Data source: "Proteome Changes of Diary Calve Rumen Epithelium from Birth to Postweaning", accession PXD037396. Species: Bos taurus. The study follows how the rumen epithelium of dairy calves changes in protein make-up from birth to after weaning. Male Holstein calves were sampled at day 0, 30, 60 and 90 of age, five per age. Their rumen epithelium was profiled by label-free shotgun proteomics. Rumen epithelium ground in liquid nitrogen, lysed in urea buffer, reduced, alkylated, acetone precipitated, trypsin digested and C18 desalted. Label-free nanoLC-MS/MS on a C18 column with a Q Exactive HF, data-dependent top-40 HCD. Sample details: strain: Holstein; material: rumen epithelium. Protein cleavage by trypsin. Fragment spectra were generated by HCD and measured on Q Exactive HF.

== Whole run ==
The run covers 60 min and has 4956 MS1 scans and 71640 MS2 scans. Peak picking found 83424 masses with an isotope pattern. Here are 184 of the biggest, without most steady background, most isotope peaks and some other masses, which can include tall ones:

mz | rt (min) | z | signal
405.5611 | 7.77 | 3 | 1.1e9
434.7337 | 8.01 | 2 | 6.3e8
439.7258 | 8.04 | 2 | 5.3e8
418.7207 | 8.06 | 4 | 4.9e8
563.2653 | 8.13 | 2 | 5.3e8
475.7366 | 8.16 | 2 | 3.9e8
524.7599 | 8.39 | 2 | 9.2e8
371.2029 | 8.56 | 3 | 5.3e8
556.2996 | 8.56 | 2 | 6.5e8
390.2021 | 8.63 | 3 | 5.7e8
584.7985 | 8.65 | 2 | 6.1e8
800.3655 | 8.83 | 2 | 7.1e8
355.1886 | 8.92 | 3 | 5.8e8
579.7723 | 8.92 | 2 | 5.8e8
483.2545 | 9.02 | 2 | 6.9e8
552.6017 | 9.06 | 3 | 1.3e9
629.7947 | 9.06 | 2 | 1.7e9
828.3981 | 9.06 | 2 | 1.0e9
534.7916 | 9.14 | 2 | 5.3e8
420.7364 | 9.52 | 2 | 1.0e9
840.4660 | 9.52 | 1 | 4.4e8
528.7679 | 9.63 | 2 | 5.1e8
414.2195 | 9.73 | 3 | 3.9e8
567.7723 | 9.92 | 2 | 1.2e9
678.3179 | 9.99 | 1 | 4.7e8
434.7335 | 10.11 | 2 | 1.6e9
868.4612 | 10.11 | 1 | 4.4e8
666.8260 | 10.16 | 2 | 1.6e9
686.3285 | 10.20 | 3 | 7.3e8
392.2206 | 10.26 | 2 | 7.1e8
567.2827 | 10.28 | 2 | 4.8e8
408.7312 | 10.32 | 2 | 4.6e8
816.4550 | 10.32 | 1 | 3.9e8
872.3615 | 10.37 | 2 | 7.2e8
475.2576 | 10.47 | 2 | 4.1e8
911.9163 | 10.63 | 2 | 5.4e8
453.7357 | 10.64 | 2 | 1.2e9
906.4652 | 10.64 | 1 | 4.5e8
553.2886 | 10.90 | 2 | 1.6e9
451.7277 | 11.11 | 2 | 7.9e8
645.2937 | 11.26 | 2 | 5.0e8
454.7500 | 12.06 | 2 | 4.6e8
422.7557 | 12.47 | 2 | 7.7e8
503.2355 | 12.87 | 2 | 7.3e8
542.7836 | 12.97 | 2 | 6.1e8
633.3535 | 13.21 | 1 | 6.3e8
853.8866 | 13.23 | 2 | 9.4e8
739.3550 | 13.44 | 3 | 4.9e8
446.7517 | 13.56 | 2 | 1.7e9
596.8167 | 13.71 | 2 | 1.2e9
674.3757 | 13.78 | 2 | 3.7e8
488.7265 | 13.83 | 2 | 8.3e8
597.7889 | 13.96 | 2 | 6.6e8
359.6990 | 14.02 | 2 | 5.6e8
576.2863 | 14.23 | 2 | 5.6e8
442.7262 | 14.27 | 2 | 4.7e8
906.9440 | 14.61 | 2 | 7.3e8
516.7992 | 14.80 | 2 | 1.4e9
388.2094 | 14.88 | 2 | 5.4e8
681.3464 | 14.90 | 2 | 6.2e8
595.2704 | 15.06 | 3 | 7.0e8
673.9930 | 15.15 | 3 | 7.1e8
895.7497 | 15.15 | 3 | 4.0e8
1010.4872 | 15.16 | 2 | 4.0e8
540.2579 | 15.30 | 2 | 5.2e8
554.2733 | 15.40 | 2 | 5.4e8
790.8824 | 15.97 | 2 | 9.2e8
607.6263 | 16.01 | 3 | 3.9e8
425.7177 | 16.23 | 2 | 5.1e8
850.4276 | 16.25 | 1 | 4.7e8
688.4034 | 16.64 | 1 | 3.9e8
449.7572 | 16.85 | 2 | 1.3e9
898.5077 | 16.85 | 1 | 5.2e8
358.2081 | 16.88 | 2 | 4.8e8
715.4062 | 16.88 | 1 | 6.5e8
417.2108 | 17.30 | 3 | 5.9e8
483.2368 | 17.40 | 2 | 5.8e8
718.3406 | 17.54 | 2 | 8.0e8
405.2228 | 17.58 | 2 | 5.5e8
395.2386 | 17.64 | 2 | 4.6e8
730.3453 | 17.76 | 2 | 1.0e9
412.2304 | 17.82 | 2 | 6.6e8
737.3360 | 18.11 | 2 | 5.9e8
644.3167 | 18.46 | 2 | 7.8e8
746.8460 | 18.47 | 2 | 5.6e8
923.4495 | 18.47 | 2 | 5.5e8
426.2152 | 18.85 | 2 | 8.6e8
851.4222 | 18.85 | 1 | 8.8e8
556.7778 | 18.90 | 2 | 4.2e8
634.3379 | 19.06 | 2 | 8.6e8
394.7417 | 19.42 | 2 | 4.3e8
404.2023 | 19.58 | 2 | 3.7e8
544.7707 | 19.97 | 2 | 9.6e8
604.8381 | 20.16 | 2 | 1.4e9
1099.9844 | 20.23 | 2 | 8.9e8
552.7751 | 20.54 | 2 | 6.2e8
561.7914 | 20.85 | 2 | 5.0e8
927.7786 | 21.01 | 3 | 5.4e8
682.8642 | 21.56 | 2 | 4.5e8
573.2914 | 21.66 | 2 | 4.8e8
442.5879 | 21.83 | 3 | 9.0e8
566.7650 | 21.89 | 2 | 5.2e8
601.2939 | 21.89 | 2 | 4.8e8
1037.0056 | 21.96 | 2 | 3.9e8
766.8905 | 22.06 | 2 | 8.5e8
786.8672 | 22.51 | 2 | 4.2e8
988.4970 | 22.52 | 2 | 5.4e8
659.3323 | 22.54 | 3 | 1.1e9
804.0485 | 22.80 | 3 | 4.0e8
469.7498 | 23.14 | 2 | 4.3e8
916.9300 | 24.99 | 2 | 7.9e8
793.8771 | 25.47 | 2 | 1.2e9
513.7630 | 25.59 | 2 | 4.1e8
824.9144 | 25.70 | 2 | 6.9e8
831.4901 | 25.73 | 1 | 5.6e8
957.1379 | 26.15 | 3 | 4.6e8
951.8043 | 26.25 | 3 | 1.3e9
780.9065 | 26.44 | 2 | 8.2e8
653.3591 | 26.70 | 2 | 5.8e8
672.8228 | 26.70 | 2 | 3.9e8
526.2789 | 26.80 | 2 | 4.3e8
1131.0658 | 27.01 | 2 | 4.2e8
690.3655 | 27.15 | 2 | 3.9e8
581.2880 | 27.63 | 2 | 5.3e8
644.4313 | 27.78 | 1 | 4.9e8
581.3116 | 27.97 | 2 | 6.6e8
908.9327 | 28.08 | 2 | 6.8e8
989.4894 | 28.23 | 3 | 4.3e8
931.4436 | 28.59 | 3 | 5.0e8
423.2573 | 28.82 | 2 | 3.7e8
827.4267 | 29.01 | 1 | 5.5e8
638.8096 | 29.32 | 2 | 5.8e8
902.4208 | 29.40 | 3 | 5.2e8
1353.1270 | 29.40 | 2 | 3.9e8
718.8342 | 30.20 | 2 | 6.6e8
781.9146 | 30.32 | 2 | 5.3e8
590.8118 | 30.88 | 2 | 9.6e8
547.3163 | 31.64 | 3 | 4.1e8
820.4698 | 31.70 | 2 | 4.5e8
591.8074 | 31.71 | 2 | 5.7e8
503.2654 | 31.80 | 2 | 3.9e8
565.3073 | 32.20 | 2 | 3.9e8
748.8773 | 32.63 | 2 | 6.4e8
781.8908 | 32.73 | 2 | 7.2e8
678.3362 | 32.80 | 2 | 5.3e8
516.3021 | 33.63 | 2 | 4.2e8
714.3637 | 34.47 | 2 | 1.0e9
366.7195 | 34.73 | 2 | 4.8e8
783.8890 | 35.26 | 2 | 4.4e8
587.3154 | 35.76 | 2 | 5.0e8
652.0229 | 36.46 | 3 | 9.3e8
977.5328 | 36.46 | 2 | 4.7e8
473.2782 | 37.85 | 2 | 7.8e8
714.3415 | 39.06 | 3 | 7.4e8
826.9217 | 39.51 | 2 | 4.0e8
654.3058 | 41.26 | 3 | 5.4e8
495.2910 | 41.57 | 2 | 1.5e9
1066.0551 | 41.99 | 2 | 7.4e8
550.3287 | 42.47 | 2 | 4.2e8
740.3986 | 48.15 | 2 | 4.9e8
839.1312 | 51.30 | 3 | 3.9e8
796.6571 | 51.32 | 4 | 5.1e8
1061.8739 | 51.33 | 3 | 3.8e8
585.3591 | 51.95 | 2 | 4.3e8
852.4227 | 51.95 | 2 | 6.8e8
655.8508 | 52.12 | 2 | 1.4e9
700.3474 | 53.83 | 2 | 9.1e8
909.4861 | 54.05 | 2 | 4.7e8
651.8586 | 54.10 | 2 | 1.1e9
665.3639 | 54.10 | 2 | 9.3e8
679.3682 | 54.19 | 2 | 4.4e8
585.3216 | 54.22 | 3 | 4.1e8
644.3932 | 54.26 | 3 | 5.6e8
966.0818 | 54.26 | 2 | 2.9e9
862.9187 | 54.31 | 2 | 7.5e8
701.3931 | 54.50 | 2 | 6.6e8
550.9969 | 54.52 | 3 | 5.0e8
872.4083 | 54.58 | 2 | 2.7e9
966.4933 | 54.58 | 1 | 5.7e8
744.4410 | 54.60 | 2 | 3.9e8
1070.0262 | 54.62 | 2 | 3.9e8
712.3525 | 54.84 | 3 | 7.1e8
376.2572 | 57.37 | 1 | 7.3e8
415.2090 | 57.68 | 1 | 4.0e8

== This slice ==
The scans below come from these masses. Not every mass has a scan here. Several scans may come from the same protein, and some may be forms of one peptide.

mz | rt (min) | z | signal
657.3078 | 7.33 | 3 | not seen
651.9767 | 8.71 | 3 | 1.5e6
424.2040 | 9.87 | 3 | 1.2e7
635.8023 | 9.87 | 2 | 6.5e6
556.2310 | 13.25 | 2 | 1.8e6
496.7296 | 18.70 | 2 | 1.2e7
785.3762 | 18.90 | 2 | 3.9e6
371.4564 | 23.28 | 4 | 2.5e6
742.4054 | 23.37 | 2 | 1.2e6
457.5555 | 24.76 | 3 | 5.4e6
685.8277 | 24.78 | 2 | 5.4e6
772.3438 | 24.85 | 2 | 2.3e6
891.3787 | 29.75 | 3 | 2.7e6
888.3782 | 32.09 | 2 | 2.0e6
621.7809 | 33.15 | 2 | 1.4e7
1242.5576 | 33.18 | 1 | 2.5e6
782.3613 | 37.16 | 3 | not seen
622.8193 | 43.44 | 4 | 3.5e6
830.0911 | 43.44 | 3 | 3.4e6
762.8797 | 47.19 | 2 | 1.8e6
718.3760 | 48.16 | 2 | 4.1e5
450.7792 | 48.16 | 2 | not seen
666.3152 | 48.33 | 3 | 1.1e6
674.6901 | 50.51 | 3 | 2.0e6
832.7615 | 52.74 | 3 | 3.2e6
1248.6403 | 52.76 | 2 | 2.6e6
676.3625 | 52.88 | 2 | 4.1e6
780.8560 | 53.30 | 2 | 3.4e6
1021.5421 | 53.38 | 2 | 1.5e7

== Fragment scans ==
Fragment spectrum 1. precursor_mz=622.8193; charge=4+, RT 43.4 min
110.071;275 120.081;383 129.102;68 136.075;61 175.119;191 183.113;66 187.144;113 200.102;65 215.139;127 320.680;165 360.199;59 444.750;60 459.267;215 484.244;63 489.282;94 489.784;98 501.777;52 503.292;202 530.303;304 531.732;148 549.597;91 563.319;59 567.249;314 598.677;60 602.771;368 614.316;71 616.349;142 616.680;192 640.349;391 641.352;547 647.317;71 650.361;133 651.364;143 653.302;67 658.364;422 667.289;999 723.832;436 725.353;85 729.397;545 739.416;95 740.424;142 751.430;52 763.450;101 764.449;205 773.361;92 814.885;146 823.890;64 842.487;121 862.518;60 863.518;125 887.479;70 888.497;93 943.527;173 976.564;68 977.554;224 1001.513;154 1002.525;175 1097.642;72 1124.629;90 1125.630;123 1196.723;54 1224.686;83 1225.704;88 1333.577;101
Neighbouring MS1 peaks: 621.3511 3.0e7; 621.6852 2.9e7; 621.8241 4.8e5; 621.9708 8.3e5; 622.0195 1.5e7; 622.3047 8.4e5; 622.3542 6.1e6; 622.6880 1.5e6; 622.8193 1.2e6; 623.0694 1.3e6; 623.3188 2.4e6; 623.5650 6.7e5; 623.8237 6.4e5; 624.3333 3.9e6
Likeliest peptide: SPRPHNEEDAAELVTIAQAVNAR, 99%
Fragment assignments: 110.07: imm. H, 175.12: y_1, 187.14: internal TI-CO, 200.10: internal AQ, 215.14: internal TI, 360.20: y_3, 459.27: y_4, 530.30: y_5, 531.73: b_9^2, 549.60: b_15^3, 567.25: b_10^2, 602.77: b_11^2, 658.36: y_6, 667.29: b_12^2, 723.83: b_13^2, 729.40: y_7, 773.36: b_14^2, 814.89: b_15-H2O^2, 823.89: b_15^2, 842.49: y_8, 943.53: y_9, 1333.58: b_12
Further peaks fit a co-eluting peptide: APIRPDIVNFVHTNLR/3 at m/z 621.35, with 503.29: y_4, 640.35: y_5, 650.36: b_6, 739.42: y_6, 763.45: b_7, 862.52: b_8

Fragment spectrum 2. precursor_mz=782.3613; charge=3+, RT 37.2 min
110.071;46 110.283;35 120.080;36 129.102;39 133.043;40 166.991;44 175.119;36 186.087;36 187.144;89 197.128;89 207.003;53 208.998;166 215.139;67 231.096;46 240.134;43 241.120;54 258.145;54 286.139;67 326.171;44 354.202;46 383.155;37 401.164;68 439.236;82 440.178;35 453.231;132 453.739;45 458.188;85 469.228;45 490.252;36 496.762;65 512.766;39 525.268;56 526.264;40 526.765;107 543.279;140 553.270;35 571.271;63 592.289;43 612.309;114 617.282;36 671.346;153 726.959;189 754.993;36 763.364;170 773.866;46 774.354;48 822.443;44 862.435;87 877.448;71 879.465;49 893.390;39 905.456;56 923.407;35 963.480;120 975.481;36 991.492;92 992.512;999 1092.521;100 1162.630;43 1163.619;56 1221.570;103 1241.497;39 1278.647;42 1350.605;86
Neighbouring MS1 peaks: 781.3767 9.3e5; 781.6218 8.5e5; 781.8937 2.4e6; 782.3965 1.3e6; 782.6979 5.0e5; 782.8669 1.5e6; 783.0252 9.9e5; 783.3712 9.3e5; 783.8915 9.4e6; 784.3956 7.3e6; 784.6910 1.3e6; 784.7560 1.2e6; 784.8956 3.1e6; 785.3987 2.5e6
Likeliest peptide: GQMSHPGEVC(+57.02)SALNLC(+57.02)ESLQK, 75%; or something else, 25%
Fragment assignments: 110.07: imm. H, 129.10: y_1-H2O, 133.04: imm. C(cam), 186.09: b_2, 258.15: y_2-NH3, 877.45: y_7, 923.41: b_9, 991.49: y_8, 1241.50: b_12

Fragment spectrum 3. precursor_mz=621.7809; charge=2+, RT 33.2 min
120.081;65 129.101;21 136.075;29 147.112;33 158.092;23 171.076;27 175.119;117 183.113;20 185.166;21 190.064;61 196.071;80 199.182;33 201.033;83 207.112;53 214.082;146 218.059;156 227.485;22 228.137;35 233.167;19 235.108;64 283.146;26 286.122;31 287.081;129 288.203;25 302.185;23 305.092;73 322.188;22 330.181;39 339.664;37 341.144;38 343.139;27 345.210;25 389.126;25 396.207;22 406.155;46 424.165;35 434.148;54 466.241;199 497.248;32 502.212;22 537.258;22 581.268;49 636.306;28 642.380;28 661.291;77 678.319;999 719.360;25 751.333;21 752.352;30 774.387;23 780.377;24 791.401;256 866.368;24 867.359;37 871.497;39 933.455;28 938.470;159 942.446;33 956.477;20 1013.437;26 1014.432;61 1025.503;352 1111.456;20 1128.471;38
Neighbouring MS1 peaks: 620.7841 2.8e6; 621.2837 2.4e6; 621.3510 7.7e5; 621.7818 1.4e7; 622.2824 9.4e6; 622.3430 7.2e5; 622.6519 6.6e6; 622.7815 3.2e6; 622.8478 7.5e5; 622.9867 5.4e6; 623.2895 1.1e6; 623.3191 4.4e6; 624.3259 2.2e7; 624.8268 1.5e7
Likeliest peptide: GC(+57.02)SFLPDQYR, 99%
Fragment assignments: 120.08: imm. F, 136.08: imm. Y, 158.09: y_1-NH3, 175.12: y_1, 190.06: a_2, 207.11: internal SF-CO, 218.06: b_2, 235.11: internal SF, 287.08: b_3-H2O, 305.09: b_3, 339.66: y_5^2, 341.14: internal PDQ, 396.21: y_6^2, 434.15: b_4-H2O, 466.24: y_3, 581.27: y_4, 661.29: y_5-NH3, 678.32: y_5, 791.40: y_6, 938.47: y_7, 1025.50: y_8

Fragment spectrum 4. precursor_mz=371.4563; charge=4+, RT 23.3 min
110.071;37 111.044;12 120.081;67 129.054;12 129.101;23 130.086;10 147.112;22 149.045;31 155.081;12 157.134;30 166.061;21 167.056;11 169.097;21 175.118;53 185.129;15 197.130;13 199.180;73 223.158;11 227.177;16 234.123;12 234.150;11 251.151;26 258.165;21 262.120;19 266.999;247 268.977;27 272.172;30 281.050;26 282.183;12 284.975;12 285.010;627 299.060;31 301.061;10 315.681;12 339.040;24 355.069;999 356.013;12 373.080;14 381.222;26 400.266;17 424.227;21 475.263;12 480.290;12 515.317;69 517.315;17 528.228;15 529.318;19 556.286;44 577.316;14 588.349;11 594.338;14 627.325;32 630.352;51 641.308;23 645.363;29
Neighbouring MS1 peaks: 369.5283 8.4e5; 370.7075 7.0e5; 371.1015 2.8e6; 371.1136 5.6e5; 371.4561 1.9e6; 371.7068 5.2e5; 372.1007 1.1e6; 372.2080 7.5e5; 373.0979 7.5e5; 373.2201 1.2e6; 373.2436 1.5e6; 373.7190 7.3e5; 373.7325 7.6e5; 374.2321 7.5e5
Likeliest peptide: VLHFNEITEKPR, 90%
Fragment assignments: 110.07: imm. H, 120.08: imm. F, 175.12: y_1, 272.17: y_2, 315.68: y_5^2, 400.27: y_3, 424.23: y_10^3, 529.32: y_4, 627.33: y_10-NH3^2, 630.35: y_5

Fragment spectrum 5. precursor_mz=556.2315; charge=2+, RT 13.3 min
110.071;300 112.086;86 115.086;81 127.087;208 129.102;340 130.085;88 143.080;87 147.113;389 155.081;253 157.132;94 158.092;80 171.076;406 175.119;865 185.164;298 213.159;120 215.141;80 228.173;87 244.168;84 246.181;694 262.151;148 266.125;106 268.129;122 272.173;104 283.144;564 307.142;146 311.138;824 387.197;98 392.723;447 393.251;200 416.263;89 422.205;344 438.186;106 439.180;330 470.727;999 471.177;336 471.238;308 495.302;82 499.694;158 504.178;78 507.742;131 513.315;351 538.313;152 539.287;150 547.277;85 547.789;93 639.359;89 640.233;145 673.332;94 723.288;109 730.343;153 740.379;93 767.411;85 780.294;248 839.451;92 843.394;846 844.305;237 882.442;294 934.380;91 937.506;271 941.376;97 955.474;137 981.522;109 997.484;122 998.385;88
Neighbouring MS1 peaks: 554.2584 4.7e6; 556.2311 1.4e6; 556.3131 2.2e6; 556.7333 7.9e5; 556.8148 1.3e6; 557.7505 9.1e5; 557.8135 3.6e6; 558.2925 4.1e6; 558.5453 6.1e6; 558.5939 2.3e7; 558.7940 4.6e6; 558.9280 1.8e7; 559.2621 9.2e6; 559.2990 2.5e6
Likeliest peptide: LGPGM(+15.99)SDMC(+57.02)K, 90%
Fragment assignments: 129.10: y_1-H2O, 130.09: y_1-NH3, 147.11: y_1, 307.14: y_2, 438.19: y_3, 439.18: y_8-CH4SO^2, 471.18: y_8^2, 499.69: y_9^2, 640.23: y_5, 844.31: y_7, 934.38: y_9-CH4SO, 998.39: y_9

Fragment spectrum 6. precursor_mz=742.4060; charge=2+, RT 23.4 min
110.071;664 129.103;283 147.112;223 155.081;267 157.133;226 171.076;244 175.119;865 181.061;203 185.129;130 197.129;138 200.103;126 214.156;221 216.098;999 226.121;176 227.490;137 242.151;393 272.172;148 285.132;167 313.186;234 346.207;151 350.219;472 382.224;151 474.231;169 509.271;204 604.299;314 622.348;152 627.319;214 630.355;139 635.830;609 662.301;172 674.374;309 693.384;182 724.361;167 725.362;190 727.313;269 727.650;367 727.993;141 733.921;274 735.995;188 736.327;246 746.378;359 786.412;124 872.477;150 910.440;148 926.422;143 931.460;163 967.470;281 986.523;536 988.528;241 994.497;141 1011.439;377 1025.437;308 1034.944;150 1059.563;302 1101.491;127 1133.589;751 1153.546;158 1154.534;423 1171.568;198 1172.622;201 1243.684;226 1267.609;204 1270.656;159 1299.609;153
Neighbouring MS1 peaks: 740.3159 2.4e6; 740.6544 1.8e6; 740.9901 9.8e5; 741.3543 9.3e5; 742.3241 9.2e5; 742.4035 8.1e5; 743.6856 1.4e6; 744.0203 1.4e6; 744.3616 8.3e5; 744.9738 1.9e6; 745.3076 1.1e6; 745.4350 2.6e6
Likeliest peptide: VLHFNEITEKPR via the M+1 peak, 99%
Fragment assignments: 110.07: imm. H, 175.12: y_1, 272.17: y_2, 350.22: b_3, 627.32: y_10-NH3^2, 630.36: y_5, 635.83: y_10^2, 872.48: y_7, 986.52: y_8, 1133.59: y_9, 1270.66: y_10

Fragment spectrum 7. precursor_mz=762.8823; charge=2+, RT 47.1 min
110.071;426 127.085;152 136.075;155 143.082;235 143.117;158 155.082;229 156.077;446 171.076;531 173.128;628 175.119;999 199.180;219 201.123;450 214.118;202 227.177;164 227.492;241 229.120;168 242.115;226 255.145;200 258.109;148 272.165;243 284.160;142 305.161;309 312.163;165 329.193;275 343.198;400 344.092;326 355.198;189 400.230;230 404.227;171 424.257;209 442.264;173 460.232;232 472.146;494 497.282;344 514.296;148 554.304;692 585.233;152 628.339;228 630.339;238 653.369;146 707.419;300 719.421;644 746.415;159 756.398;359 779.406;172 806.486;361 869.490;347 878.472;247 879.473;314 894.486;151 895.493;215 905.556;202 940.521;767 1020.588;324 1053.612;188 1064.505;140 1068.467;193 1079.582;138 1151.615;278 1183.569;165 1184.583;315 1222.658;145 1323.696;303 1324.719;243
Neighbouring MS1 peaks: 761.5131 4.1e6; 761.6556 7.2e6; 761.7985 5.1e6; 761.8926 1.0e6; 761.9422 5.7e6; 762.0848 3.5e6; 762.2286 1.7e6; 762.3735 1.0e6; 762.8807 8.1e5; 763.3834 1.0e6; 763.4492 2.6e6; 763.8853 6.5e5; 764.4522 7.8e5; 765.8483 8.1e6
Likeliest peptide: C(+39.99)AEQIALQNPELR, 70%; or something else, 30%
Fragment assignments: 175.12: y_1, 344.09: b_3, 472.15: b_4, 514.30: y_4, 585.23: b_5, 628.34: y_5, 756.40: y_6, 869.49: y_7, 940.52: y_8, 1053.61: y_9

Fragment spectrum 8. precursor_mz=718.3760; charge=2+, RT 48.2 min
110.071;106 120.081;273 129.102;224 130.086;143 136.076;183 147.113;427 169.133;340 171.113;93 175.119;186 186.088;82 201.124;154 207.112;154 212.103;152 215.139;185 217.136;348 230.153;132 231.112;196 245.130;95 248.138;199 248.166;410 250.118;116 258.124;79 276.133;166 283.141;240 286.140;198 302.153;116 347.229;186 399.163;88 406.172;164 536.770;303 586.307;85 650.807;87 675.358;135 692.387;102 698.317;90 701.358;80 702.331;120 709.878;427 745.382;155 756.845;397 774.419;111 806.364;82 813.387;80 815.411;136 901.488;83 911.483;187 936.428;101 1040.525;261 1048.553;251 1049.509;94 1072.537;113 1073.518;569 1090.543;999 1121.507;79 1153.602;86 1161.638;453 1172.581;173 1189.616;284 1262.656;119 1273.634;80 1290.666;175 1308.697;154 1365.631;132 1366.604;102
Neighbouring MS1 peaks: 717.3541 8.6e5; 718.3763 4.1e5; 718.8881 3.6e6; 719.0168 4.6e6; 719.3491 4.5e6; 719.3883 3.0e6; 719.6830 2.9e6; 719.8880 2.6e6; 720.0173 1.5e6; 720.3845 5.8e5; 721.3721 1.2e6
Likeliest peptide: PNAIEHTLQWAR, 85%; or something else, 15%
Fragment assignments: 110.07: imm. H, 175.12: y_1, 212.10: b_2, 283.14: b_3, 774.42: y_6, 911.48: y_7, 1040.53: y_8, 1153.60: y_9, 1172.58: b_10-H2O

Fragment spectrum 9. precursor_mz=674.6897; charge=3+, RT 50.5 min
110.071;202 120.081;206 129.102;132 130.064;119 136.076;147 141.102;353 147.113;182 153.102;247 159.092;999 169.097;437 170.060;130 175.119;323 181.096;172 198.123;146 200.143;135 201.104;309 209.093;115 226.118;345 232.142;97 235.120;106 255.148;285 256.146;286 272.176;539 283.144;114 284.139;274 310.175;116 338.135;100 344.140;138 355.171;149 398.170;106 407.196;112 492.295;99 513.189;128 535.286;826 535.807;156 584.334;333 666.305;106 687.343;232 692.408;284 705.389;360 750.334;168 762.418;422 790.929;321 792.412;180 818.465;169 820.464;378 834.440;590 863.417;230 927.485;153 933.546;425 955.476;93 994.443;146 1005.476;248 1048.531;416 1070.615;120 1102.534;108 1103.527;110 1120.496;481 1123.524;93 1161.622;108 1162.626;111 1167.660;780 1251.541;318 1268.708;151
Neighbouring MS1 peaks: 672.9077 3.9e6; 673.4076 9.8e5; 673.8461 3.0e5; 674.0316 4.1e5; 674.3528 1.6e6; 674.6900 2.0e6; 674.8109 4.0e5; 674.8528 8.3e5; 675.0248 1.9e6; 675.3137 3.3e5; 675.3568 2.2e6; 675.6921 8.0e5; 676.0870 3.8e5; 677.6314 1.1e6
Likeliest peptide: APWSGPGTTPHLQSIFLGR, 99%
Fragment assignments: 110.07: imm. H, 120.08: imm. F, 141.10: a_2, 159.09: imm. W, 169.10: b_2, 175.12: y_1, 232.14: y_2, 235.12: internal PH, 256.15: internal PW-CO, 284.14: internal PW, 492.30: y_4, 535.81: y_9^2, 584.33: y_10^2, 692.41: y_6, 762.42: y_14^2, 790.93: y_15^2, 820.46: y_7, 834.44: y_16^2, 927.49: y_17^2, 933.55: y_8, 1070.62: y_9, 1167.66: y_10, 1268.71: y_11

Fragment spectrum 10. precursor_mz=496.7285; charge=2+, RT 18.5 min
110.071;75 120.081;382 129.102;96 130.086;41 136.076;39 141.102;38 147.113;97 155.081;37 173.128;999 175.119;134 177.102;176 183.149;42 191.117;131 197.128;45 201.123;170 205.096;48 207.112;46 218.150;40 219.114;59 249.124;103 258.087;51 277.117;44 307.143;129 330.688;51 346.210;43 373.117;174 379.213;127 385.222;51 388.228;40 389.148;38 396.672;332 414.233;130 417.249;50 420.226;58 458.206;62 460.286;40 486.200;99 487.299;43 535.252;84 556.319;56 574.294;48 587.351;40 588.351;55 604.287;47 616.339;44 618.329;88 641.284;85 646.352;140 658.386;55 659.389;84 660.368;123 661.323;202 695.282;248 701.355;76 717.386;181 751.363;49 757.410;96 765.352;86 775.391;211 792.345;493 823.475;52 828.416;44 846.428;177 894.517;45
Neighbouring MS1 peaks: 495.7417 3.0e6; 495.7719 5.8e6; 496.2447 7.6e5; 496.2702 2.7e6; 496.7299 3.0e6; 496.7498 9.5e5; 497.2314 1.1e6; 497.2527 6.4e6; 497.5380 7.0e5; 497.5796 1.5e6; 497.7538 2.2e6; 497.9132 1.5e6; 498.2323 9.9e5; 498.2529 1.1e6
Likeliest peptide: SLPC(+57.02)DIC(+57.02)K, 99%
Fragment assignments: 129.10: y_1-H2O, 130.09: y_1-NH3, 147.11: y_1, 173.13: a_2, 201.12: b_2, 307.14: y_2, 373.12: internal PC(+57.02)D, 389.15: internal C(+57.02)DI, 396.67: y_6^2, 420.23: y_3, 458.21: b_4, 486.20: internal LPC(+57.02)D, 535.25: y_4, 695.28: y_5, 792.35: y_6
Further peaks fit a co-eluting peptide: GFQAAVAAGAK/2 at m/z 495.77, with 205.10: b_2, 218.15: y_2, 346.21: y_4, 574.29: b_6, 587.35: y_7, 658.39: y_8

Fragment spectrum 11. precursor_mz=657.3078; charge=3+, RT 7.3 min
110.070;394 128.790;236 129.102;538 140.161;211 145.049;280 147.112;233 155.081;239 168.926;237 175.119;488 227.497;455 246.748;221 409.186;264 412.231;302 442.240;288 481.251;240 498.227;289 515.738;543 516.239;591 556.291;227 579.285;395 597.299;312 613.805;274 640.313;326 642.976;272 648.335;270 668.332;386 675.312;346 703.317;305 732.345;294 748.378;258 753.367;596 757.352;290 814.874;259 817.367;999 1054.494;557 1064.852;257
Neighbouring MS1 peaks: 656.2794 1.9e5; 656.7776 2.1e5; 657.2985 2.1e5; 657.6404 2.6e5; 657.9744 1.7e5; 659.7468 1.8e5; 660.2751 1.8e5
Likeliest peptide: ASTHTVAASGGGGVNM(+15.99)GSHQK, 99%
Fragment assignments: 110.07: imm. H, 129.10: y_1-H2O, 147.11: y_1, 409.19: y_7^2, 412.23: y_3, 481.25: y_4-H2O, 498.23: b_5, 515.74: y_10^2, 516.24: y_10^2+i, 556.29: y_5, 579.29: b_6-H2O, 597.30: b_6, 668.33: b_7, 703.32: y_6, 753.37: y_7-CH4SO, 817.37: y_7, 1054.49: b_13

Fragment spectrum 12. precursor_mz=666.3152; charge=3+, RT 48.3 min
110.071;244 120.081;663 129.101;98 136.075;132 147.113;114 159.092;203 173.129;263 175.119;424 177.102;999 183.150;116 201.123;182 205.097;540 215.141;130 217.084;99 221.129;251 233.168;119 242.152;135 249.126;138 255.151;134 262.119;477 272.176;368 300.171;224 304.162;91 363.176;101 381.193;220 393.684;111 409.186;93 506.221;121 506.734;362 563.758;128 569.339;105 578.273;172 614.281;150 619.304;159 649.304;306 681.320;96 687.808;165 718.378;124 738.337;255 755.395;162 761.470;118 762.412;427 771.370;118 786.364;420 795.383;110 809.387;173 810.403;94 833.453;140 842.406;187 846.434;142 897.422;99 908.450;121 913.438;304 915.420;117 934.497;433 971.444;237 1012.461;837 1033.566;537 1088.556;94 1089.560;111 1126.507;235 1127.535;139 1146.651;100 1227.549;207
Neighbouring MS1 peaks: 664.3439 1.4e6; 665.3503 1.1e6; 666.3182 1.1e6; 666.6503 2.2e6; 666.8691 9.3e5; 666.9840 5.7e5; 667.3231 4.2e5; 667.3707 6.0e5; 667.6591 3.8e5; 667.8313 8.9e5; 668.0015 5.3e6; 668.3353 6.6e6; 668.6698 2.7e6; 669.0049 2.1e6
Likeliest peptide: GFGFITFTNPEHASNAMR, 99%
Fragment assignments: 110.07: imm. H, 120.08: imm. F, 175.12: y_1, 177.10: a_2, 205.10: b_2, 215.14: internal IT, 262.12: b_3, 381.19: a_4, 393.68: y_7^2, 409.19: b_4, 506.73: y_9^2, 563.76: y_10^2, 578.27: y_5, 614.28: y_11^2, 649.30: y_6, 687.81: y_12^2, 738.34: y_13^2, 786.36: y_7, 915.42: y_8, 1012.46: y_9, 1126.51: y_10, 1227.55: y_11
Further peaks fit a co-eluting peptide: WLVTAPVVEYR/2 at m/z 666.87, with 300.17: b_2, 762.41: y_6, 833.45: y_7, 934.50: y_8, 1033.57: y_9, 1146.65: y_10

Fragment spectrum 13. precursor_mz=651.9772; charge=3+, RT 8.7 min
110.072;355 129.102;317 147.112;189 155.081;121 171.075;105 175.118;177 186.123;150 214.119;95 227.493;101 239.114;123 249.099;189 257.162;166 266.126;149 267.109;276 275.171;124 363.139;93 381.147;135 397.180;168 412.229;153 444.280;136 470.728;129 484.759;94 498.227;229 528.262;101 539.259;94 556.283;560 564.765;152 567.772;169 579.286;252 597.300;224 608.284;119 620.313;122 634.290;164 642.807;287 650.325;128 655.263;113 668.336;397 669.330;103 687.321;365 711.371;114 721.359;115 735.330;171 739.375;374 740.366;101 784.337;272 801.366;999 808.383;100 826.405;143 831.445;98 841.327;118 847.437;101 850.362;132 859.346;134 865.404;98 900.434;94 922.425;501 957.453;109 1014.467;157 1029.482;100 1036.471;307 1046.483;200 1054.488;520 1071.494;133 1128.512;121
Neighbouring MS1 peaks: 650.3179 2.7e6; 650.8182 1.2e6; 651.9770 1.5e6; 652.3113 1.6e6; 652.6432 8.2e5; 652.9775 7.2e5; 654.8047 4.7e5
Compared with scan 11, the neutral mass is about 15.99 Da lighter. The peaks in common include scan 11's b_5, b_6, b_7, b_13, y_1, y_3 and y_5. Shifted by that mass: scan 11's y_6 to 687.32, y_7 to 801.37.
Likeliest peptide: ASTHTVAASGGGGVNMGSHQK, 99%
Fragment assignments: 110.07: imm. H, 129.10: y_1-H2O, 147.11: y_1, 186.12: internal VN-CO, 214.12: internal VN, 239.11: internal TH, 257.16: y_2-H2O, 266.13: internal HQ, 275.17: y_2, 397.18: b_4, 412.23: y_3, 470.73: b_11^2, 498.23: b_5, 539.26: y_5-NH3, 556.28: y_5, 564.77: y_12^2, 579.29: b_6-H2O, 597.30: b_6, 608.28: y_13^2, 650.33: b_7-H2O, 668.34: b_7, 687.32: y_6, 721.36: b_8-H2O, 739.38: b_8, 784.34: y_7-NH3, 801.37: y_7, 808.38: b_9-H2O, 826.41: b_9, 865.40: b_10-H2O, 900.43: y_8, 922.43: b_11-H2O, 957.45: y_9, 1014.47: y_10, 1036.47: b_13-H2O, 1054.49: b_13, 1071.49: y_11, 1128.51: y_12

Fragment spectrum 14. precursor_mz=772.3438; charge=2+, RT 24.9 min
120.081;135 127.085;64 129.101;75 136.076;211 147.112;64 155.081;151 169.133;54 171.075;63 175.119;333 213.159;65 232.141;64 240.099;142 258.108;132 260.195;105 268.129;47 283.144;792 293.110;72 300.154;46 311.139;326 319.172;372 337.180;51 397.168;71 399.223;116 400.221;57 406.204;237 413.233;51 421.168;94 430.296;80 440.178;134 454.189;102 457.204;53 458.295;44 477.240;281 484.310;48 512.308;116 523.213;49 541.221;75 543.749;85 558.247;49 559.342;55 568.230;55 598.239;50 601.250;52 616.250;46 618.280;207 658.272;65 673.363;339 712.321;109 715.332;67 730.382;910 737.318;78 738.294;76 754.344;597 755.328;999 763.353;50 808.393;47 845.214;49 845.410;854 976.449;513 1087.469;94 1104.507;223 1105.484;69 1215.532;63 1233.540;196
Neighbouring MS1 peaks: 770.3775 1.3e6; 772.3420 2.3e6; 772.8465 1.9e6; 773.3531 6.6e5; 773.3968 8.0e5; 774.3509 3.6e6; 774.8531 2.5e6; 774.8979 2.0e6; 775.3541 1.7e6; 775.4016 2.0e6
Likeliest peptide: FYEQMN(+0.98)GPVAGSSR, 99%
Fragment assignments: 120.08: imm. F, 127.09: internal GP-CO, 136.08: imm. Y, 155.08: internal GP, 175.12: y_1, 240.10: internal EQ-H2O, 258.11: internal EQ, 283.14: a_2, 293.11: internal YE, 311.14: b_2, 337.18: y_7^2, 406.20: y_4, 421.17: internal YEQ, 440.18: b_3, 477.24: y_5, 543.75: y_11-H2O^2, 568.23: b_4, 673.36: y_7, 730.38: y_8, 763.35: precursor-H2O^2, 845.41: y_9, 976.45: y_10, 1087.47: y_11-NH3, 1104.51: y_11, 1215.53: y_12-H2O, 1233.54: y_12

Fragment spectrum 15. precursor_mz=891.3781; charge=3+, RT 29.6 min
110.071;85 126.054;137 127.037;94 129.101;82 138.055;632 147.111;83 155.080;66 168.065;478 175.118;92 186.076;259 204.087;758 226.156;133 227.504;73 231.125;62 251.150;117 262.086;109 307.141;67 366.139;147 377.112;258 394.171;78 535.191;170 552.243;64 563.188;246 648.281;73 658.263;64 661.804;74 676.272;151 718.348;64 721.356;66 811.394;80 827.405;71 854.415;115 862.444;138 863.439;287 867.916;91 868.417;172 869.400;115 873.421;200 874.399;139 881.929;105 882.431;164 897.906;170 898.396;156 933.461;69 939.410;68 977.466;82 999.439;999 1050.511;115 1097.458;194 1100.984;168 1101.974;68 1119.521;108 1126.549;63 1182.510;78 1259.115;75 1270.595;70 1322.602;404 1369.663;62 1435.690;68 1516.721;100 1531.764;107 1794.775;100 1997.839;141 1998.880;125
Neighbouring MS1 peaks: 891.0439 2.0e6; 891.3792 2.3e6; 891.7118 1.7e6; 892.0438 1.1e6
Likeliest peptide: TC(+57.02)DWLPKPNMSASC(+57.02)K, glycosylated (about 876 Da of glycan, composition uncertain), taking the precursor as the M+1 isotope peak, 90%
Fragment assignments: 129.10: y_1-H2O, 138.06: HexNAc fragment oxonium, 147.11: y_1, 168.07: HexNAc-2H2O oxonium, 186.08: HexNAc-H2O oxonium, 204.09: HexNAc oxonium, 262.09: b_2, 307.14: y_2, 366.14: HexHexNAc oxonium, 377.11: b_3, 394.17: y_3, 535.19: a_4, 552.24: y_5, 563.19: b_4, 648.28: a_5, 658.26: b_5-H2O, 676.27: b_5, 897.91: Y0^2, 999.44: Y1^2, 1100.98: Y2^2, 1119.52: y_10, 1794.78: Y0, 1997.84: Y1

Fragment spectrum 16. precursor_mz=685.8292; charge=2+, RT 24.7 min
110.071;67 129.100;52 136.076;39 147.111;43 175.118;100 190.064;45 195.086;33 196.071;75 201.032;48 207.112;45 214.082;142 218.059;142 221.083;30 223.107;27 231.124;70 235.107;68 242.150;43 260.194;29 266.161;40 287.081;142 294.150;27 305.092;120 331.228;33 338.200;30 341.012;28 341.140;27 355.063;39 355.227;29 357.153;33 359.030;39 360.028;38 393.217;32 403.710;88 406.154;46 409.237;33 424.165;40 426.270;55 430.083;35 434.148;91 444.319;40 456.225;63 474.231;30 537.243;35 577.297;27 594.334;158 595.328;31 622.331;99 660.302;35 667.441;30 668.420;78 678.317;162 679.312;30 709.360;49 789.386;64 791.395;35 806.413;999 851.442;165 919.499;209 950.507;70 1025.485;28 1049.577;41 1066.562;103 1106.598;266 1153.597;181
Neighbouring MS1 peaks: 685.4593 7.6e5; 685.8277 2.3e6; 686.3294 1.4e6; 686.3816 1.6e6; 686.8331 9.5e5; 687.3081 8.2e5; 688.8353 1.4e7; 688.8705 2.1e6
Compared with scan 3, the neutral mass is about 128.10 Da heavier. The peaks in common include scan 3's b_2 and b_3. Moved by the same mass, divided by the ion's charge: that scan's y_3 to 594.33 (y_4 here), y_4 to 709.36 (y_5 here), y_5 to 806.41 (y_6 here), y_5^2 to 403.71 (y_6^2 here), y_6 to 919.50 (y_7 here).
Likeliest peptide: GC(+57.02)SFLPDQYRK, 99%
Fragment assignments: 129.10: y_1-H2O, 136.08: imm. Y, 147.11: y_1, 190.06: a_2, 207.11: internal SF-CO, 218.06: b_2, 235.11: internal SF, 287.08: b_3-H2O, 305.09: b_3, 403.71: y_6^2, 434.15: b_4-H2O, 577.30: y_9^2, 594.33: y_4, 709.36: y_5, 789.39: y_6-NH3, 806.41: y_6, 919.50: y_7, 1066.56: y_8, 1153.60: y_9

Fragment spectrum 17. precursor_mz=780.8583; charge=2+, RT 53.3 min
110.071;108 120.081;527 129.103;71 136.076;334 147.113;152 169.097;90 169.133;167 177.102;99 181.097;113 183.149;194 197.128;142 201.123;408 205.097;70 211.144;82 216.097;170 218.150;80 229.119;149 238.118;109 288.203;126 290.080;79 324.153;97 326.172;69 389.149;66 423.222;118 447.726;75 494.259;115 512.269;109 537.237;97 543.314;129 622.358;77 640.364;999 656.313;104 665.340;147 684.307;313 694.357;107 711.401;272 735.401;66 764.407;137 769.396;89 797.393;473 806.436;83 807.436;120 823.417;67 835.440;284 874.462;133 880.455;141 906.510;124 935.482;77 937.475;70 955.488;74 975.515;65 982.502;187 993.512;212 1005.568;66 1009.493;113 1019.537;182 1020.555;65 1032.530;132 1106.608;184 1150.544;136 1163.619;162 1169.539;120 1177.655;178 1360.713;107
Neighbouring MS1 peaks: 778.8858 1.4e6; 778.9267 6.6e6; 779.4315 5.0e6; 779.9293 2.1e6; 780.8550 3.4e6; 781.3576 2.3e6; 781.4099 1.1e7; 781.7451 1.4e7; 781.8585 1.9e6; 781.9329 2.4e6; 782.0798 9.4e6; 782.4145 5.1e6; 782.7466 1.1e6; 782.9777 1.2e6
Likeliest peptide: DIYC(+57.02)EVC(+57.02)EFVVK, 80%; or something else, 20%
Fragment assignments: 120.08: imm. F, 129.10: y_1-H2O, 136.08: imm. Y, 147.11: y_1, 201.12: a_2, 229.12: b_2, 880.46: y_7, 1009.49: y_8, 1169.54: y_9

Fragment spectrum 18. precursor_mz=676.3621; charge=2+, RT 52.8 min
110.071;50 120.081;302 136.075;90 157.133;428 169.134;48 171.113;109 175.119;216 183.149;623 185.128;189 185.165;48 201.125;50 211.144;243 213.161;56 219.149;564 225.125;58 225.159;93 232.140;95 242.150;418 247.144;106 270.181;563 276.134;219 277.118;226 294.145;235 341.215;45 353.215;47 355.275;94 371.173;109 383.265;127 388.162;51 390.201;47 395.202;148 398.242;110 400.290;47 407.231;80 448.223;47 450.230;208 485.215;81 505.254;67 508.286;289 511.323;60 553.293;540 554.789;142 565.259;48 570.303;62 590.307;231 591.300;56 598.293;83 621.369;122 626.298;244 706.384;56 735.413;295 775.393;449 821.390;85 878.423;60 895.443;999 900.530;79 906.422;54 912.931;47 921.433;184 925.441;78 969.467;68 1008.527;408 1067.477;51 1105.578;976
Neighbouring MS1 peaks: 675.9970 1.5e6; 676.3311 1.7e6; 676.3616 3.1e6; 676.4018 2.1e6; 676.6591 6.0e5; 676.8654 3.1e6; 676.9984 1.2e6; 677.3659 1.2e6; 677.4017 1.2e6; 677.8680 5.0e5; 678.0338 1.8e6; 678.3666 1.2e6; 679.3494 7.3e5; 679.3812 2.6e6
Likeliest peptide: FVPLC(+57.02)NILYGR, 99%
Fragment assignments: 120.08: imm. F, 136.08: imm. Y, 175.12: y_1, 183.15: internal PL-CO, 211.14: internal PL, 219.15: a_2, 232.14: y_2, 247.14: b_2, 341.22: internal NIL, 371.17: internal PLC(+57.02), 388.16: internal LC(+57.02)N, 395.20: y_3, 448.22: y_7^2, 485.22: internal PLC(+57.02)N, 508.29: y_4, 553.29: y_9^2, 621.37: y_5, 735.41: y_6, 878.42: y_7-NH3, 895.44: y_7, 1008.53: y_8, 1105.58: y_9

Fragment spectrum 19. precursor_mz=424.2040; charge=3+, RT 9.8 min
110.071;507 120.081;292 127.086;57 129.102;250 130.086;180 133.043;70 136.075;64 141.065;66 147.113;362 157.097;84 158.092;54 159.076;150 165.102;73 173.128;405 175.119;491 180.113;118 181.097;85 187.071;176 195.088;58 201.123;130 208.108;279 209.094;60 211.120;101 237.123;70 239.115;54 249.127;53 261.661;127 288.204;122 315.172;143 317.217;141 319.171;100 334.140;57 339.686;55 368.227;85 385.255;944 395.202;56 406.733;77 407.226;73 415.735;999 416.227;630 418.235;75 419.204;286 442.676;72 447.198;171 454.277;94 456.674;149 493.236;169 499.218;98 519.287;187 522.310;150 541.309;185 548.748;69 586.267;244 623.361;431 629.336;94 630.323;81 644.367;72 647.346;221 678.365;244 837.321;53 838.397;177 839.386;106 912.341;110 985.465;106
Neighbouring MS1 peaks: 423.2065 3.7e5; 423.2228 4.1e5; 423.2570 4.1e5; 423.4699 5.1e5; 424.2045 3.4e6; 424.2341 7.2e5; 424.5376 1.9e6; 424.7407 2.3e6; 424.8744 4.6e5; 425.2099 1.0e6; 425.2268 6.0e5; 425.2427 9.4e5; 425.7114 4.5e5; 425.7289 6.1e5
Likeliest peptide: VGEFC(+57.02)HSHGIK, 99%
Fragment assignments: 110.07: imm. H, 120.08: imm. F, 129.10: a_2, 130.09: y_1-NH3, 133.04: imm. C(cam), 147.11: y_1, 157.10: b_2, 317.22: y_3, 334.14: internal GEF, 339.69: y_6^2, 395.20: internal SHGI, 454.28: y_4, 493.24: y_8^2, 541.31: y_5, 548.75: y_9-H2O^2, 586.27: y_10^2, 678.37: y_6, 838.40: y_7, 985.47: y_8

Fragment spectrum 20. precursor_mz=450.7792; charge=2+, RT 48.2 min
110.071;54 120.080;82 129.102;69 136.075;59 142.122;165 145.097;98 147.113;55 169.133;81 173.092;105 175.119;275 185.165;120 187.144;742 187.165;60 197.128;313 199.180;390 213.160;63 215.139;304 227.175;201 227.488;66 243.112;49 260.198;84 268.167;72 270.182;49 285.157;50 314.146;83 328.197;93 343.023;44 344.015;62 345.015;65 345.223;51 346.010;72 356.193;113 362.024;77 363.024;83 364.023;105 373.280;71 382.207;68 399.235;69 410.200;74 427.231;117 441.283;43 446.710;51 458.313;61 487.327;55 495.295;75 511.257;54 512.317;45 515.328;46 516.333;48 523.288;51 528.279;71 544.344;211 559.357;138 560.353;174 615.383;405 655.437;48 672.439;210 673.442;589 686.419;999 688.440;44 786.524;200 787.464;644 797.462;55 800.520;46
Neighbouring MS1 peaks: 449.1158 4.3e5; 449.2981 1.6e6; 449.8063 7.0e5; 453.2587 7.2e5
Likeliest peptide: ITAAGNLLK, 99%
Fragment assignments: 129.10: y_1-H2O, 145.10: internal TA-CO, 147.11: y_1, 173.09: internal TA, 187.14: a_2, 197.13: b_2-H2O, 199.18: internal LL-CO, 215.14: b_2, 227.18: internal LL, 260.20: y_2, 268.17: b_3-H2O, 285.16: internal GNL, 314.15: internal AAGN, 356.19: internal AGNL, 373.28: y_3, 487.33: y_4, 511.26: b_6-NH3, 528.28: b_6, 544.34: y_5, 615.38: y_6, 686.42: y_7, 787.46: y_8

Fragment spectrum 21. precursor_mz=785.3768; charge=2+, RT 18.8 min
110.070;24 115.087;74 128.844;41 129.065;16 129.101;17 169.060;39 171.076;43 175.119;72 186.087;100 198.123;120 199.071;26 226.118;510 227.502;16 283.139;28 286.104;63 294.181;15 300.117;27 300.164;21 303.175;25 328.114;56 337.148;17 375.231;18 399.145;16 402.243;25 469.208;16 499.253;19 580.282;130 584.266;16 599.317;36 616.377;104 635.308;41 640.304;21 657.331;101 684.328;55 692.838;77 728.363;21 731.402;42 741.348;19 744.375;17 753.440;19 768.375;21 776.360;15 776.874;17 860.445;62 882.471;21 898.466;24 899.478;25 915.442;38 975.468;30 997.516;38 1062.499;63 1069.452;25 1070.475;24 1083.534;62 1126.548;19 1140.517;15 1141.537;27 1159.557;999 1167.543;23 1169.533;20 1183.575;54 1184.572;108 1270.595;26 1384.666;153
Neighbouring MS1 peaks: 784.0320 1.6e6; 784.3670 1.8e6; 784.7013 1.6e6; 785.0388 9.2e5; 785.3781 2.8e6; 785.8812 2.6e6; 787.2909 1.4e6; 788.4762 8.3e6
Likeliest peptide: GQPQPSDEDTLVQR, 99%
Fragment assignments: 169.06: b_2-NH3, 175.12: y_1, 186.09: b_2, 198.12: internal QP-CO, 226.12: internal QP, 283.14: b_3, 300.12: internal PSD, 303.18: y_2, 402.24: y_3, 580.28: y_10^2, 616.38: y_5, 635.31: y_11-H2O^2, 684.33: y_12-NH3^2, 692.84: y_12^2, 731.40: y_6, 860.45: y_7, 975.47: y_8, 1062.50: y_9, 1141.54: y_10-H2O, 1159.56: y_10, 1270.60: y_11-NH3, 1384.67: y_12

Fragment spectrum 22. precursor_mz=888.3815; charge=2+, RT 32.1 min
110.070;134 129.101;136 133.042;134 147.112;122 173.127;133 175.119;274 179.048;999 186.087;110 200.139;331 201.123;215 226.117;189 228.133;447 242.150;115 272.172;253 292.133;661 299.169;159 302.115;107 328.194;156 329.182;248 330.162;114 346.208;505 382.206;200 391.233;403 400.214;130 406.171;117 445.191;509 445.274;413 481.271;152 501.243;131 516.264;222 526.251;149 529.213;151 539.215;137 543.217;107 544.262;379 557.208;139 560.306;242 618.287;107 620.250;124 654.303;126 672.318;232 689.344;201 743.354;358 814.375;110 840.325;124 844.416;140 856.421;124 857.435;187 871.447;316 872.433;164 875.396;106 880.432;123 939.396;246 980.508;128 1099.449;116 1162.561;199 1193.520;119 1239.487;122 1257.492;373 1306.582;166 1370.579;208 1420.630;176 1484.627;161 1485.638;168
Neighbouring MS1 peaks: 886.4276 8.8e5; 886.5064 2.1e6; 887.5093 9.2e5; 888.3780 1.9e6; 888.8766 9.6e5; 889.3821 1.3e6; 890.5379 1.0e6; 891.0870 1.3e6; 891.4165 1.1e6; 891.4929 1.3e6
Likeliest peptide: GQM(+15.99)SHPGEVC(+57.02)SALNLC(+57.02), 80%; or GQMSHP(+15.99)GEVC(+57.02)SALNLC(+57.02), 20%
Fragment assignments under the best match: 110.07: imm. H, 133.04: imm. C(cam), 179.05: y_1, 186.09: b_2, 292.13: y_2, 299.17: internal ALN, 406.17: y_3, 557.21: b_5, 620.25: b_12-H2O^2, 840.33: b_8, 875.40: b_9-CH4SO, 939.40: b_9, 1099.45: b_10, 1239.49: b_12-H2O, 1257.49: b_12, 1306.58: b_13-CH4SO, 1370.58: b_13, 1420.63: b_14-CH4SO, 1484.63: b_14, 1485.64: b_14+i

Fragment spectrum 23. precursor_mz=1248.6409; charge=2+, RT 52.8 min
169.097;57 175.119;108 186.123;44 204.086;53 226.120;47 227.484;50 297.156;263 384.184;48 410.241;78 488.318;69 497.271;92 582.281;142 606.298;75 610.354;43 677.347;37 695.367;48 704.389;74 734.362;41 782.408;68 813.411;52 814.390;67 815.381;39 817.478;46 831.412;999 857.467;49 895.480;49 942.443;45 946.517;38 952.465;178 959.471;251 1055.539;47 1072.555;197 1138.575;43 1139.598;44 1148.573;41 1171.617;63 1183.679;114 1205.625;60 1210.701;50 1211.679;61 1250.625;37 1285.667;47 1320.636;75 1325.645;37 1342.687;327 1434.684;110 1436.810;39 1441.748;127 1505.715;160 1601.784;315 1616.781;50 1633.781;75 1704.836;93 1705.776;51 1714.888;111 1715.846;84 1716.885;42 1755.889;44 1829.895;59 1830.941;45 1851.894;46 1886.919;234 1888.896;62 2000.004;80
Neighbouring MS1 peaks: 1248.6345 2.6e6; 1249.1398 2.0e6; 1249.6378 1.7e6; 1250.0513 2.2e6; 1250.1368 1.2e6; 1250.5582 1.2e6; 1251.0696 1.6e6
Likeliest peptide: LSPAQLGDIC(+57.02)VGNVLQPGAGATMAR, 99%
Fragment assignments: 169.10: internal PA, 175.12: y_1, 226.12: internal QP, 297.16: internal PAQ, 384.18: internal SPAQ, 410.24: internal PAQL, 497.27: b_5, 606.30: y_6, 610.35: b_6, 734.36: y_8, 782.41: b_8, 814.39: y_9-NH3, 831.41: y_9, 895.48: b_9, 942.44: y_10-NH3, 959.47: y_10, 1072.56: y_11, 1148.57: y_23^2, 1171.62: y_12, 1285.67: y_13, 1325.65: b_13, 1342.69: y_14, 1441.75: y_15, 1601.78: y_16, 1829.90: y_18, 1886.92: y_19, 2000.00: y_20
Further peaks fit a co-eluting peptide: ELDEC(+57.02)FAQANDQMEITDSLIR/2 at m/z 1249.56, with 488.32: y_4, 704.39: y_6, 817.48: y_7, 946.52: y_8, 1320.64: y_11, 1434.68: y_12, 1505.72: y_13, 1633.78: y_14, 1851.89: y_16

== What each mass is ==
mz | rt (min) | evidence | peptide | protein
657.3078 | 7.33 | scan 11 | ASTHTVAASGGGGVNM(+15.99)GSHQK | ADD3
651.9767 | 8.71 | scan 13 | ASTHTVAASGGGGVNMGSHQK | ADD3
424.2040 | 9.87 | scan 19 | VGEFC(+57.02)HSHGIK | UBA1
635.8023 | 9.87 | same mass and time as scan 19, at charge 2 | VGEFC(+57.02)HSHGIK | UBA1
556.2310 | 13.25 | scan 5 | LGPGM(+15.99)SDMC(+57.02)K | PSAP
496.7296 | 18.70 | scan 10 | SLPC(+57.02)DIC(+57.02)K | PSAP
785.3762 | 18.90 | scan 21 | GQPQPSDEDTLVQR | PDLIM5
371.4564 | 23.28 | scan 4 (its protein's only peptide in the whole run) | VLHFNEITEKPR | Serpin domain-containing protein (A0A3Q1ML33) (rests on one peptide)
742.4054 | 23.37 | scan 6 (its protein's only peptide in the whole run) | VLHFNEITEKPR via the M+1 peak | Serpin domain-containing protein (A0A3Q1ML33) (rests on one peptide)
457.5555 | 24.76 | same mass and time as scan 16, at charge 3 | GC(+57.02)SFLPDQYRK | PSAP
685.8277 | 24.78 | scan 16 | GC(+57.02)SFLPDQYRK | PSAP
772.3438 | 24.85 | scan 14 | FYEQMN(+0.98)GPVAGSSR | EEF1D
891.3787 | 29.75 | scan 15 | TC(+57.02)DWLPKPNMSASC(+57.02)K with an N-glycan of about 876 Da, composition not settled, taking the precursor as the M+1 isotope peak | PSAP
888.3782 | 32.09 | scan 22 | GQM(+15.99)SHPGEVC(+57.02)SALNLC(+57.02) (site uncertain) | PSAP
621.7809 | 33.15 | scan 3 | GC(+57.02)SFLPDQYR | PSAP
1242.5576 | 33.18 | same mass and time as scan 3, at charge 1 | GC(+57.02)SFLPDQYR | PSAP
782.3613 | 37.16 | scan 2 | GQMSHPGEVC(+57.02)SALNLC(+57.02)ESLQK (uncertain) | PSAP, if the peptide is right
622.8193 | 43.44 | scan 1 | SPRPHNEEDAAELVTIAQAVNAR | UBA1
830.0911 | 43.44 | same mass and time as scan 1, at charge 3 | SPRPHNEEDAAELVTIAQAVNAR | UBA1
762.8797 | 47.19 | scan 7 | C(+39.99)AEQIALQNPELR (uncertain) | BST1, if the peptide is right
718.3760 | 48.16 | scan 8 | PNAIEHTLQWAR | UBA1
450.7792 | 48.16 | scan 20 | ITAAGNLLK | PSAP
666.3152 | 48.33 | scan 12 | GFGFITFTNPEHASNAMR | RBM3
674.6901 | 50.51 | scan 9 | APWSGPGTTPHLQSIFLGR | BST1
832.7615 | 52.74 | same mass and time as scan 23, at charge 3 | LSPAQLGDIC(+57.02)VGNVLQPGAGATMAR | ACAA1
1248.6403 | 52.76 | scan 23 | LSPAQLGDIC(+57.02)VGNVLQPGAGATMAR | ACAA1
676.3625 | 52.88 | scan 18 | FVPLC(+57.02)NILYGR | BST1
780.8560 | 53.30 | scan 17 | DIYC(+57.02)EVC(+57.02)EFVVK (uncertain) | PSAP, if the peptide is right
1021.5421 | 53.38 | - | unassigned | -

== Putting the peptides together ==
- Scans 1, 8 and 19: 3 peptides of Ubiquitin-like modifier-activating enzyme 1 (UBA1, A3KMV5). These scans cover residues 175-185, 346-368 and 638-649 of its 1058 residues.
- Scans 3, 5, 10, 15, 16, 20 and 22: 7 peptides of Prosaposin (PSAP, P26779). These scans cover residues 60-67, 70-78, 93-107, 123-138, 234-243 and 440-450 of its 525 residues. Scans 2 and 17 may belong here too.
- Scans 9 and 18: 2 peptides of ADP-ribosyl cyclase/cyclic ADP-ribose hydrolase (BST1, F1MLP3). These scans cover residues 34-52 and 128-138 of its 318 residues. Scan 7 may belong here too.